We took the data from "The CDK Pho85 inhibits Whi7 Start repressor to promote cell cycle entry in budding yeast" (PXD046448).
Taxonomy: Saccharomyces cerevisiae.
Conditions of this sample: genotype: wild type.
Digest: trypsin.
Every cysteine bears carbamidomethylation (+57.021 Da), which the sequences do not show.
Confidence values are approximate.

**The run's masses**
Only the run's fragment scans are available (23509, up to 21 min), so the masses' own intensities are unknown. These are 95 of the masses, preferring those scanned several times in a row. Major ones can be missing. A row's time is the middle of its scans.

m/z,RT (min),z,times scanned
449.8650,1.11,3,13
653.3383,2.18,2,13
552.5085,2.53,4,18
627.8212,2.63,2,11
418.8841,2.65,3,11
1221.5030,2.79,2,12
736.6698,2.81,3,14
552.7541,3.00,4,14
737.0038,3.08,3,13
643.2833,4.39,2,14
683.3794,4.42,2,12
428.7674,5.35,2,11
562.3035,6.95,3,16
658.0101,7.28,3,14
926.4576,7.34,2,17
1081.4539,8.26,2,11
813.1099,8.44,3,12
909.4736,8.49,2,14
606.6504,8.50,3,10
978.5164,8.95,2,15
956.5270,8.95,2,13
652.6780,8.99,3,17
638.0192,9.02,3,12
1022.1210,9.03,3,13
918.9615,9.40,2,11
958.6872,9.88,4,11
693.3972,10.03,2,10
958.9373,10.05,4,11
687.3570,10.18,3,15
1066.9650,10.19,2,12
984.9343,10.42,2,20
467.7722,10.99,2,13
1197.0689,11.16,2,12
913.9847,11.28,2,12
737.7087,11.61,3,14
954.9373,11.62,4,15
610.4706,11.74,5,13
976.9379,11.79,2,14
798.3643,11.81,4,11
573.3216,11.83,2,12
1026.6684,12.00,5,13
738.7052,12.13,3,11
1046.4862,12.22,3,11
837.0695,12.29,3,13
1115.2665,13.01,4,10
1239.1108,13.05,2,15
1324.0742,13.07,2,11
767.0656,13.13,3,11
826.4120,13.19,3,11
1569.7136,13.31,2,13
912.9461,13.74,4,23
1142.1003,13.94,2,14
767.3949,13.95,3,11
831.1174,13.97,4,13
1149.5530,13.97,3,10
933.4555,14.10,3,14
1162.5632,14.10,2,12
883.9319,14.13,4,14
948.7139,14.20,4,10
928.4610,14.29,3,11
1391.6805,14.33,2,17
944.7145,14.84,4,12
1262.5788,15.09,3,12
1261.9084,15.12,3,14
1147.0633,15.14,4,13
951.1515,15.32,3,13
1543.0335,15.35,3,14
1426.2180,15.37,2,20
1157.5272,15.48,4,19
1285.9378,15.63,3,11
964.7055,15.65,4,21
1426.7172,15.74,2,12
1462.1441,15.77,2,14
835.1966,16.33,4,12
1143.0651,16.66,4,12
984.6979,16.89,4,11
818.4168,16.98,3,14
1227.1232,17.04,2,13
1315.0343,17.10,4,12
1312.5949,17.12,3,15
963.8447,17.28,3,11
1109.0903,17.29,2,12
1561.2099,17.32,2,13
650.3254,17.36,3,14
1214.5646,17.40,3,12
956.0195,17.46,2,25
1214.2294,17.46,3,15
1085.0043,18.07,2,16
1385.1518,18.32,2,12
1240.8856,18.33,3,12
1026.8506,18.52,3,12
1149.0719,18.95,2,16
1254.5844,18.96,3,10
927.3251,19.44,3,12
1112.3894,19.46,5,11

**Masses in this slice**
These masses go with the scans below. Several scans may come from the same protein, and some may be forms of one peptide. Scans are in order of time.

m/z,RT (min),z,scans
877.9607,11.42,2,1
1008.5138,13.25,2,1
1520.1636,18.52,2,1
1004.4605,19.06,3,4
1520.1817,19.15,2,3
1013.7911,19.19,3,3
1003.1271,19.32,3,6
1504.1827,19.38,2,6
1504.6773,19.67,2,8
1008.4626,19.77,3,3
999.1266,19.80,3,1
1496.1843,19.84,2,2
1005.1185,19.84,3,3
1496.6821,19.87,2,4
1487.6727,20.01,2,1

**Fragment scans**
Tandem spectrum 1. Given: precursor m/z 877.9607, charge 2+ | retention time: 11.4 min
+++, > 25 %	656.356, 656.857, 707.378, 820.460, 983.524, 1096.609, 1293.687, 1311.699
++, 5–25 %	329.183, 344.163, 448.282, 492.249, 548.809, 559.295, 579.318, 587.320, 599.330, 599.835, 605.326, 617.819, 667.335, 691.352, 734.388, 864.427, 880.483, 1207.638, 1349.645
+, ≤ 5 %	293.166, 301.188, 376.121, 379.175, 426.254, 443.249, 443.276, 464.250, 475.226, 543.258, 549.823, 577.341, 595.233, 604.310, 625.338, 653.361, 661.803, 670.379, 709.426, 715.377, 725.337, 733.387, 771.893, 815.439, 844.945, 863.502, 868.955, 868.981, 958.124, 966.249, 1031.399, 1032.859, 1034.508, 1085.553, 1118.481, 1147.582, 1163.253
Candidate: not identified

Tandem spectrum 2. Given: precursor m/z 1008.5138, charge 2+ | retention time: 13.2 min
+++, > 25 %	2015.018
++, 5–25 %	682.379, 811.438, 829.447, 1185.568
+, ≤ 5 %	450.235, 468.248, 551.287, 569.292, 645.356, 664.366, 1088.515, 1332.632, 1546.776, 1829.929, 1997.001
Candidate: unknown

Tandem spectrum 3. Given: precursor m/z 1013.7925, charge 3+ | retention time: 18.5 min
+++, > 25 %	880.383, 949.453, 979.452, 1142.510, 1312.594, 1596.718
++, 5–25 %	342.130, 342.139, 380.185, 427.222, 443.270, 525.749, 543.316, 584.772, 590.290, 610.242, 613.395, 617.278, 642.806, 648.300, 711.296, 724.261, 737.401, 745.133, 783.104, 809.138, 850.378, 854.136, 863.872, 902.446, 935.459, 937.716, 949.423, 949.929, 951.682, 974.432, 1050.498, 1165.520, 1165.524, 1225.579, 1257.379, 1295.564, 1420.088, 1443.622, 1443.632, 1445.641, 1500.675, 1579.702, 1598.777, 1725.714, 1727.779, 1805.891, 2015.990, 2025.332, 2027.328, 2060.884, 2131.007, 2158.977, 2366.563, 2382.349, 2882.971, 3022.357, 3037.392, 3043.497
Candidate: QVTLTCM[Oxidation]VTDFMPEDIYVEW[Dioxidation]TNNGK
Reliability: long shot, 35%
Alternatives: something unlisted - likely, 65%
Annotated peaks:
880.383  y7
979.452  y8
1142.510  y9
1596.718  y13
1727.779  y14
543.316  b5
850.378  b7
949.453  b8
1050.498  b9
1165.524  b10
1312.594  b11
1443.632  b12
2060.884  b17
1579.702  y13-NH3
1295.564  b11-NH3
342.130  internal-PED

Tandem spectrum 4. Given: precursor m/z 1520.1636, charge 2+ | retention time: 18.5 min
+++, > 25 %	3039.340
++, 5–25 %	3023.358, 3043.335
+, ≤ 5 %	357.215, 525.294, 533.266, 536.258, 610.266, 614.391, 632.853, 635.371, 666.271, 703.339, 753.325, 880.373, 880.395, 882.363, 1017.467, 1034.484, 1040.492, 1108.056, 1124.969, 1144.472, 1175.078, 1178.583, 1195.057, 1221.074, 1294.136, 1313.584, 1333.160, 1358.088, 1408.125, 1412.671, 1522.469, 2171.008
Candidate: QVTLTCMVTDFM[Oxidation]PEDIYVEW[Dioxidation]TNNGK
Reliability: long shot, 35%
Alternatives: something unlisted - likely, 65%
Annotated peaks:
533.266  y5
880.373  y7
703.339  b6
1034.484  b9
525.294  b5-H2O
1017.467  b9-NH3
3039.340  p

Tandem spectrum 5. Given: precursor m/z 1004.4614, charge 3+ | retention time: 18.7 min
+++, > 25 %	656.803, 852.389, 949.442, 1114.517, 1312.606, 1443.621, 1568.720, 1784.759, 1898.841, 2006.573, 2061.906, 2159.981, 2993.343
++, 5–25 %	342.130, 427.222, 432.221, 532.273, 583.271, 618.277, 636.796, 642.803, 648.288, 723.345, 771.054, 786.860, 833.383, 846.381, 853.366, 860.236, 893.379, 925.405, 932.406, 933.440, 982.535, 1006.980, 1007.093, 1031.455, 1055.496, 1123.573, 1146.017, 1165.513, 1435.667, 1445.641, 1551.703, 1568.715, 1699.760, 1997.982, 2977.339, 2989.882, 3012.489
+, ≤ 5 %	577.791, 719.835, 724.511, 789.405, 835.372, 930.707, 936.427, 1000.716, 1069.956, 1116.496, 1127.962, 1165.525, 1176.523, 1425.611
Candidate: QVTLTCM[Oxidation]VTDFMPEDIYVEW[Trp->Kynurenin]TNNGK
Reliability: toss-up, 40%
Alternatives: something unlisted - toss-up, 60%
Annotated peaks:
432.221  y4
723.345  y6
852.389  y7
1114.517  y9
1568.720  y13
1699.760  y14
949.442  b8
1165.525  b10
1312.606  b11
1443.621  b12
1784.759  b15
2159.981  b18
835.372  y7-NH3
933.440  y8-H2O
1551.703  y13-NH3
1146.017  y19-H2O++
932.406  b8-NH3
1425.611  b12-H2O
342.130  internal-PED
618.277  internal-PEDIY

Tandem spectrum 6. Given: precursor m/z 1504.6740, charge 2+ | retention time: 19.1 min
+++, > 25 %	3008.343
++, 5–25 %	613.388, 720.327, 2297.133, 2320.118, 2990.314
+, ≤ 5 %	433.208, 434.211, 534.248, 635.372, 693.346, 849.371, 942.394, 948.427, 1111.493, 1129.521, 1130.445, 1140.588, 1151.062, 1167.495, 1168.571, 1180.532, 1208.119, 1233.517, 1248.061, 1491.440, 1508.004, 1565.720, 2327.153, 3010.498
Candidate: QVTLTCM[Oxidation]VTDFMPEDIYVEWTNN[Deamidated]GK
Reliability: likely, 65%
Alternatives: QVTLTCM[Oxidation]VTDFMPEDIYVEWTN[Deamidated]NGK - long shot, 15%; QVTLTCMVTDFM[Oxidation]PEDIYVEWTN[Deamidated]NGK - long shot, 10%
The fragments leave the site open.
Annotated peaks (top candidate):
433.208  y4
534.248  y5
720.327  y6
849.371  y7
948.427  y8
1111.493  y9
1565.720  y13
1233.517  y20++

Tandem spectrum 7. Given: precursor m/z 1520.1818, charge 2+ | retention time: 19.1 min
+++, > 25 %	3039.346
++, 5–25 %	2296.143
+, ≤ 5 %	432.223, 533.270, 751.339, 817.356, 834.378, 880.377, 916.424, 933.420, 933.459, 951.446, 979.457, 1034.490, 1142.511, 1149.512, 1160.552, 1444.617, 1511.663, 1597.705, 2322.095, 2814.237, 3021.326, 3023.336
Candidate: QVTLTCMVTDFM[Oxidation]PEDIYVEW[Dioxidation]TNNGK
Reliability: toss-up, 40%
Alternatives: something unlisted - toss-up, 60%
Annotated peaks:
432.223  y4
533.270  y5
751.339  y6
880.377  y7
979.457  y8
1142.511  y9
834.378  b7
933.459  b8
1034.490  b9
1149.512  b10
817.356  b7-NH3
916.424  b8-NH3
1511.663  p-NH3++
3039.346  p

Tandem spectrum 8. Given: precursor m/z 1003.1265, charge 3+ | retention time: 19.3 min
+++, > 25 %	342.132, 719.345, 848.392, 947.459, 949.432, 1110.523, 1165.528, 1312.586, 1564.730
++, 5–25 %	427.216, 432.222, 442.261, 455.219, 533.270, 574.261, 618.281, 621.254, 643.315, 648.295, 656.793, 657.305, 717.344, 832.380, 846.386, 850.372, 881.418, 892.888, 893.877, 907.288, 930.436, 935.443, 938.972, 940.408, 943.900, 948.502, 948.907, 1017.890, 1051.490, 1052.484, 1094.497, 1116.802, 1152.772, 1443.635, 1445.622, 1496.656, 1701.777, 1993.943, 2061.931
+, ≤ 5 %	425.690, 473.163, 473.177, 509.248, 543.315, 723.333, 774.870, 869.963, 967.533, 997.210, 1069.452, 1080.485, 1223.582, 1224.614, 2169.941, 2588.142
Candidate: QVTLTCM[Oxidation]VTDFMPEDIYVEWTNNGK
Reliability: near certain, 99%
Annotated peaks:
432.222  y4
533.270  y5
719.345  y6
848.392  y7
947.459  y8
1110.523  y9
1564.730  y13
442.261  b4
543.315  b5
850.372  b7
1165.528  b10
1312.586  b11
1443.635  b12
930.436  y8-NH3
832.380  b7-H2O
342.132  internal-PED
618.281  internal-PEDIY
717.344  internal-PEDIYV

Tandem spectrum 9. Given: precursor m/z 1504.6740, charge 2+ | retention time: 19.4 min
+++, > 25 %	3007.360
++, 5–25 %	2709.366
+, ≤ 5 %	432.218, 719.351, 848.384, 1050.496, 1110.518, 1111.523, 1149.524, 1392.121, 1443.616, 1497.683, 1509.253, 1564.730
Candidate: QVTLTCM[Oxidation]VTDFMPEDIYVEWTNNGK as its M+1 isotope
Reliability: very likely, 90%
Annotated peaks:
432.218  y4
719.351  y6
848.384  y7
1110.518  y9
1564.730  y13
1050.496  b9
1443.616  b12
3007.360  p
1111.523  y9 isotope

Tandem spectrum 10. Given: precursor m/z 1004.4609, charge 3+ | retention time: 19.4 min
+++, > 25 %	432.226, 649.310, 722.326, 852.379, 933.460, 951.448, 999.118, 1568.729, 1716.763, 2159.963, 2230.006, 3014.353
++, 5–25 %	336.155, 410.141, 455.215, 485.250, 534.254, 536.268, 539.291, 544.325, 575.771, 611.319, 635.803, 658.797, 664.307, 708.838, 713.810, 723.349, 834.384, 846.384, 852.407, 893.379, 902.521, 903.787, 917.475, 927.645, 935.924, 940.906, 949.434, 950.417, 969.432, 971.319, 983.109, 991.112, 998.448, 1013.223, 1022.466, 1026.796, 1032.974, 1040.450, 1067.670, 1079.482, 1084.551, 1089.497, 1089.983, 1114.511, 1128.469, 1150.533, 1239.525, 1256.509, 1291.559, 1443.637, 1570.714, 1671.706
Candidate: QVTLTCMVTDFM[Oxidation]PEDIYVEW[Trp->Kynurenin]TNNGK
Reliability: long shot, 35%
Alternatives: something unlisted - likely, 65%
Annotated peaks:
432.226  y4
723.349  y6
852.379  y7
951.448  y8
1114.511  y9
1568.729  y13
1089.497  y18++
834.384  b7
933.460  b8
1443.637  b12
2159.963  b18
998.448  p-H2O+++
410.141  internal-DFM[Oxidation]
455.215  internal-PEDI

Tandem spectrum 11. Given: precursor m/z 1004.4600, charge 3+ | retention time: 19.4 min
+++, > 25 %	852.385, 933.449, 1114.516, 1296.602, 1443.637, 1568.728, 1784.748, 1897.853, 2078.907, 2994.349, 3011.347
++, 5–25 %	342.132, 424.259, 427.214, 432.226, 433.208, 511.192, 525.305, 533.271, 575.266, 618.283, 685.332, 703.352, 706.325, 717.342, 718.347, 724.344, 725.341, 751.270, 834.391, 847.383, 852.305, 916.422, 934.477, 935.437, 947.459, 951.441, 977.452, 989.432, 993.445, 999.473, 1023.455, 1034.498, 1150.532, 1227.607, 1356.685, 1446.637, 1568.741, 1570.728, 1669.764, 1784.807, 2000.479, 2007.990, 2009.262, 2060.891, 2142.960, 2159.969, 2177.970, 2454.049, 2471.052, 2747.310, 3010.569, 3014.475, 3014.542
Against scan 8, this peptide measures about 4.00 Da heavier. Shared peaks include scan 8's b12, y4 and y5. Moved by the same mass: scan 8's y7 to 852.385, y8 to 951.441, y9 to 1114.516, y13 to 1568.728.
Candidate: QVTLTCMVTDFM[Oxidation]PEDIYVEW[Trp->Kynurenin]TNNGK
Reliability: very likely, 90%
Annotated peaks:
432.226  y4
533.271  y5
852.385  y7
951.441  y8
1114.516  y9
1227.607  y10
1568.728  y13
989.432  y16++
2078.907  y17
2177.970  y18
703.352  b6
834.391  b7
933.449  b8
1034.498  b9
1296.602  b11
1443.637  b12
1784.748  b15
1897.853  b16
2060.891  b17
2159.969  b18
706.325  y6-NH3
424.259  b4-H2O
525.305  b5-H2O
685.332  b6-H2O
916.422  b8-NH3
2142.960  b18-NH3
3011.347  p
342.132  internal-PED
618.283  internal-PEDIY
717.342  internal-PEDIYV

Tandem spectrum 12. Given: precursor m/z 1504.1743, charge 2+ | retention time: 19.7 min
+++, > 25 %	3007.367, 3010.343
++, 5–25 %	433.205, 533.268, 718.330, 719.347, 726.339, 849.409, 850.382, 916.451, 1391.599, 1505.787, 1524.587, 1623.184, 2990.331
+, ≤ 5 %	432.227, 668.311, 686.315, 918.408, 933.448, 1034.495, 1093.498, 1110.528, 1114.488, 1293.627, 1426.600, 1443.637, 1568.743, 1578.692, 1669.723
The same neutral mass as scan 8, in a different charge state and at about the same time. A modification may sit on another residue here, which would move the fragments between the two sites. Recurring here: that scan's b12, y4, y5, y6 and y9.
Candidate: QVTLTCMVTDFM[Oxidation]PEDIYVEWTNNGK
Reliability: very likely, 85%
Alternatives: something unlisted - long shot, 15%
Annotated peaks:
432.227  y4
533.268  y5
719.347  y6
1110.528  y9
933.448  b8
1034.495  b9
1443.637  b12
1669.723  b14
1093.498  y9-NH3
686.315  b6-NH3
1426.600  b12-NH3
3007.367  p

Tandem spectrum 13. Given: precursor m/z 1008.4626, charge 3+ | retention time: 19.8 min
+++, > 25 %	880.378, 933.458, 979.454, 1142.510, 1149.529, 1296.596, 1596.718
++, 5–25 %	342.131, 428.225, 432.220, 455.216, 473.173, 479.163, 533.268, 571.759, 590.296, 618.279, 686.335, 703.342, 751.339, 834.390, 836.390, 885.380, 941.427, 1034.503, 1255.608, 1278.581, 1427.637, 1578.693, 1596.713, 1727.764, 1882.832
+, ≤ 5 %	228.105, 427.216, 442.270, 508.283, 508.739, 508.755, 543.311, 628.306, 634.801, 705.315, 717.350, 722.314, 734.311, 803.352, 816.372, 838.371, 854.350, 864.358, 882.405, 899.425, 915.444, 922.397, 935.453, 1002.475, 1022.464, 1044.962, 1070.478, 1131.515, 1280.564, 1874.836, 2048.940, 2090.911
Relative to scan 8, this peptide measures about 16.01 Da heavier. Recurring here: that scan's b4, b5, y4 and y5.
Candidate: QVTLTCMVTDFMPEDIYVEW[Dioxidation]TNNGK
Reliability: very likely, 90%
Annotated peaks:
432.220  y4
533.268  y5
751.339  y6
880.378  y7
979.454  y8
1142.510  y9
571.759  y9++
1255.608  y10
628.306  y10++
1596.718  y13
1727.764  y14
1874.836  y15
2090.911  y17
442.270  b4
543.311  b5
703.342  b6
834.390  b7
933.458  b8
1034.503  b9
1149.529  b10
1296.596  b11
1427.637  b12
734.311  y6-NH3
1578.693  y13-H2O
816.372  b7-H2O
915.444  b8-H2O
1131.515  b10-H2O
1278.581  b11-H2O
342.131  internal-PED
455.216  internal-PEDI
473.173  internal-MPED
618.279  internal-PEDIY
717.350  internal-PEDIYV

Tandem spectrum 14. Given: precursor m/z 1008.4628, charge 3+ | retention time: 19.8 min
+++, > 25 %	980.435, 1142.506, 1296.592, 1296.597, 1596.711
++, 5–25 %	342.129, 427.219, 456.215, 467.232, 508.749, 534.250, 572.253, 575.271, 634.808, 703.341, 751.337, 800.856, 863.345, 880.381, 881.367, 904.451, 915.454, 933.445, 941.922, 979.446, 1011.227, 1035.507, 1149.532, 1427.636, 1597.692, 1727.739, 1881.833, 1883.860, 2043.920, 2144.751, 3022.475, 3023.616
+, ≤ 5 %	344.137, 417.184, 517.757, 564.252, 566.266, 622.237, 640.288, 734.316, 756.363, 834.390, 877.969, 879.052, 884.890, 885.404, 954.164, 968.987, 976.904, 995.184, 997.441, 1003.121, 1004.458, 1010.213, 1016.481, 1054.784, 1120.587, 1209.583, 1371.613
Candidate: QVTLTCMVTDFMPEDIYVEW[Dioxidation]TNNGK
Reliability: long shot, 30%
Alternatives: something unlisted - likely, 70%
Annotated peaks:
751.337  y6
880.381  y7
979.446  y8
1142.506  y9
1596.711  y13
1727.739  y14
703.341  b6
834.390  b7
933.445  b8
1149.532  b10
1296.597  b11
1427.636  b12
1881.833  b16
734.316  y6-NH3
863.345  y7-NH3
915.454  b8-H2O
1016.481  b9-H2O
342.129  internal-PED

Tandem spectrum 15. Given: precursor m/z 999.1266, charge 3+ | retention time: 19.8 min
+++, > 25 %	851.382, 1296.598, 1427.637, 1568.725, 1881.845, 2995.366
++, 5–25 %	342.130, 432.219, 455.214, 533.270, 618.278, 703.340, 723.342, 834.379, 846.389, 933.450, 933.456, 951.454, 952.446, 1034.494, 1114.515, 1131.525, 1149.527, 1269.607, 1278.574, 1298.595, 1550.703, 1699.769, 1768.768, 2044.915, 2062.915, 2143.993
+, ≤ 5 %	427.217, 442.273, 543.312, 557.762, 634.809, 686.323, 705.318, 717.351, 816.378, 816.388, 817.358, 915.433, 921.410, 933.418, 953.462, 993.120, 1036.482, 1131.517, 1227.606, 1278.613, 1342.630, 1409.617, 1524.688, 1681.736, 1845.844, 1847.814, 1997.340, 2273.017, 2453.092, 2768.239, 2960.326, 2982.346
Against scan 11, the neutral mass is about 16.00 Da lighter. The peaks in common include scan 11's b9, b11, y4, y5, y8, y9, y10 and y13. Shifted by that mass: that scan's b12 to 1427.637, b15 to 1768.768, b16 to 1881.845, b17 to 2044.915, b18 to 2143.993.
Candidate: QVTLTCMVTDFMPEDIYVEW[Trp->Kynurenin]TNNGK
Reliability: very likely, 90%
Annotated peaks:
432.219  y4
533.270  y5
723.342  y6
951.454  y8
1114.515  y9
557.762  y9++
1227.606  y10
1342.630  y11
1568.725  y13
1699.769  y14
2062.915  y17
2768.239  y23
442.273  b4
543.312  b5
703.340  b6
834.379  b7
933.456  b8
1034.494  b9
1149.527  b10
1296.598  b11
1427.637  b12
1524.688  b13
1768.768  b15
1881.845  b16
2044.915  b17
2143.993  b18
2273.017  b19
933.450  y8-H2O
1550.703  y13-H2O
1681.736  y14-H2O
686.323  b6-NH3
816.378  b7-H2O
817.358  b7-NH3
915.433  b8-H2O
1131.517  b10-H2O
1278.574  b11-H2O
1409.617  b12-H2O
993.120  p-H2O+++
2995.366  p
342.130  internal-PED
455.214  internal-PEDI
618.278  internal-PEDIY
717.351  internal-PEDIYV

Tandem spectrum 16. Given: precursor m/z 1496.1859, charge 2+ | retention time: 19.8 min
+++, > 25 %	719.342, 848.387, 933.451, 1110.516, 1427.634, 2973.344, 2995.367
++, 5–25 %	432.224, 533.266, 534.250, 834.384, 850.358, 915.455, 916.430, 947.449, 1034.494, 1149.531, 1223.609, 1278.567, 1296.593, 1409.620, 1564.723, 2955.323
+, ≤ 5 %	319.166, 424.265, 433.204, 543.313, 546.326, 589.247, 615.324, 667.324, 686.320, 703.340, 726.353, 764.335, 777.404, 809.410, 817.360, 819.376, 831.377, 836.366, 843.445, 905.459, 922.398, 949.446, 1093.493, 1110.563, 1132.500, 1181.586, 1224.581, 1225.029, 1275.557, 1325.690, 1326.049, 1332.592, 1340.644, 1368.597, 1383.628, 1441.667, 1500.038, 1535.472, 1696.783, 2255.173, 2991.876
Compared with scan 15, this peptide measures about 4.00 Da lighter. Shared peaks include scan 15's b7, b8, b9, b10, b11, b12, y4 and y5. Moved by the same mass: scan 15's y6 to 719.342, y8 to 947.449, y9 to 1110.516, y10 to 1223.609, y13 to 1564.723.
Candidate: QVTLTCMVTDFMPEDIYVEWTNNGK
Reliability: near certain, 99%
Annotated peaks:
432.224  y4
533.266  y5
719.342  y6
848.387  y7
947.449  y8
1110.516  y9
1223.609  y10
1564.723  y13
1225.029  y20++
1275.557  y21++
543.313  b5
703.340  b6
834.384  b7
933.451  b8
1034.494  b9
1149.531  b10
1296.593  b11
1427.634  b12
1093.493  y9-NH3
686.320  b6-NH3
817.360  b7-NH3
916.430  b8-NH3
1132.500  b10-NH3
1278.567  b11-H2O
1409.620  b12-H2O
905.459  a8

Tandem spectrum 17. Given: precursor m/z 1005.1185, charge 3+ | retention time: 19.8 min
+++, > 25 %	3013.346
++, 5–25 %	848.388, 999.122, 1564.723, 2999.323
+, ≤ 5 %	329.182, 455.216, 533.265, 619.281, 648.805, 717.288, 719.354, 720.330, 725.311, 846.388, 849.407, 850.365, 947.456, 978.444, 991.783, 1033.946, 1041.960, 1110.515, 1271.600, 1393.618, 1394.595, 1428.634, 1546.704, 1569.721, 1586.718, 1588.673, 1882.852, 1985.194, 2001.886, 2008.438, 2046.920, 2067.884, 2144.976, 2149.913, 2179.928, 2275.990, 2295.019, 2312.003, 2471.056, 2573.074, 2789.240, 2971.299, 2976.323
Candidate: QVTLTCMVTDFMPEDIYVEWTNNGK, carrying a sodium ion in place of a proton (+21.982 Da) at an undetermined site
Reliability: toss-up, 40%
Alternatives: something unlisted - toss-up, 60%
Annotated peaks:
533.265  y5
719.354  y6
848.388  y7
947.456  y8
1110.515  y9
1564.723  y13
2179.928  y18
2471.056  y20
1393.618  y23++
329.182  b3
2295.019  b19
1546.704  y13-H2O
999.122  p-H2O+++
3013.346  p
455.216  internal-PEDI

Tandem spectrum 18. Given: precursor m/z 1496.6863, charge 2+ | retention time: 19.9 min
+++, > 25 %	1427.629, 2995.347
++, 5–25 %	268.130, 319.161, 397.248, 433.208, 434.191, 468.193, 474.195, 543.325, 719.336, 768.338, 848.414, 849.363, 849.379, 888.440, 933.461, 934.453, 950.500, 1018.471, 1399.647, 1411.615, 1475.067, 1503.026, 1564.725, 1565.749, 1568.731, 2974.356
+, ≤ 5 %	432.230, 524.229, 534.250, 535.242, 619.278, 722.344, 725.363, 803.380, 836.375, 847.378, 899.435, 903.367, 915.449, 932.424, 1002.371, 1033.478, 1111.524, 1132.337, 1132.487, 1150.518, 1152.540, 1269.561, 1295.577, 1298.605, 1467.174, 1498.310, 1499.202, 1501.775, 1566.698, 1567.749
Candidate: not identified

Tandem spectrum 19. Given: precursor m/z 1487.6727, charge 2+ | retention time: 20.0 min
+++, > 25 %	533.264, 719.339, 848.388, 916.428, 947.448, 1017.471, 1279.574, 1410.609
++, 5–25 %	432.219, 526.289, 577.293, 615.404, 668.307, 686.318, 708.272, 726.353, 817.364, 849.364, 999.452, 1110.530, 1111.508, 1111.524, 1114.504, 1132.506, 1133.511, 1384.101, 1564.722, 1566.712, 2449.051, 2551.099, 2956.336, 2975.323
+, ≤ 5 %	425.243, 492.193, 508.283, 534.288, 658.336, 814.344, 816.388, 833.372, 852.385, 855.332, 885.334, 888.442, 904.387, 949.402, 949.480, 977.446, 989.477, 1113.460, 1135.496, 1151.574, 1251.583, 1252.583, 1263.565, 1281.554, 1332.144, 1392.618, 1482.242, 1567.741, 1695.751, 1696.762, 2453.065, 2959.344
Relative to scan 16, this peptide measures about 17.03 Da lighter. The peaks in common include scan 16's y4, y5, y6, y7, y8, y9 and y13. Moved by the same mass: that scan's b5 to 526.289, b6 to 686.318, b7 to 817.364, b8 to 916.428, b9 to 1017.471.
Candidate: [Gln->pyro-Glu]-QVTLTCMVTDFMPEDIYVEWTNNGK
Reliability: near certain, 99%
Annotated peaks:
432.219  y4
533.264  y5
719.339  y6
848.388  y7
947.448  y8
1110.530  y9
1564.722  y13
1695.751  y14
2449.051  y20
425.243  b4
526.289  b5
686.318  b6
817.364  b7
916.428  b8
1017.471  b9
1132.506  b10
1279.574  b11
1410.609  b12
508.283  b5-H2O
668.307  b6-H2O
999.452  b9-H2O
1114.504  b10-H2O
1392.618  b12-H2O
989.477  a9
1251.583  a11
492.193  internal-TCMV
1252.583  a11 isotope
1696.762  y14 isotope

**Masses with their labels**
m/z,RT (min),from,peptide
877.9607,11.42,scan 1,unassigned
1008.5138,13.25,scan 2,unassigned
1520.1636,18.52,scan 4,QVTLTCMVTDFM[Oxidation]PEDIYVEW[Dioxidation]TNNGK (only a guess)
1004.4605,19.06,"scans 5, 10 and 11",QVTLTCMVTDFM[Oxidation]PEDIYVEW[Trp->Kynurenin]TNNGK
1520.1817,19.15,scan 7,QVTLTCMVTDFM[Oxidation]PEDIYVEW[Dioxidation]TNNGK (only a guess)
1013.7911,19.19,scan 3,QVTLTCM[Oxidation]VTDFMPEDIYVEW[Dioxidation]TNNGK (only a guess)
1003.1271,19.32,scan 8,QVTLTCM[Oxidation]VTDFMPEDIYVEWTNNGK
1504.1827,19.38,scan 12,QVTLTCMVTDFM[Oxidation]PEDIYVEWTNNGK
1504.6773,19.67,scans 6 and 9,QVTLTCM[Oxidation]VTDFMPEDIYVEWTNNGK as its M+1 isotope
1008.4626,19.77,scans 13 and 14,QVTLTCMVTDFMPEDIYVEW[Dioxidation]TNNGK
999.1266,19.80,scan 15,QVTLTCMVTDFMPEDIYVEW[Trp->Kynurenin]TNNGK
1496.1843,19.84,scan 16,QVTLTCMVTDFMPEDIYVEWTNNGK
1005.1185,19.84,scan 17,"QVTLTCMVTDFMPEDIYVEWTNNGK, carrying a sodium ion in place of a proton (+21.982 Da) at an undetermined site (only a guess)"
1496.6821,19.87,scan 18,unassigned
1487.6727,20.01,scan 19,[Gln->pyro-Glu]-QVTLTCMVTDFMPEDIYVEWTNNGK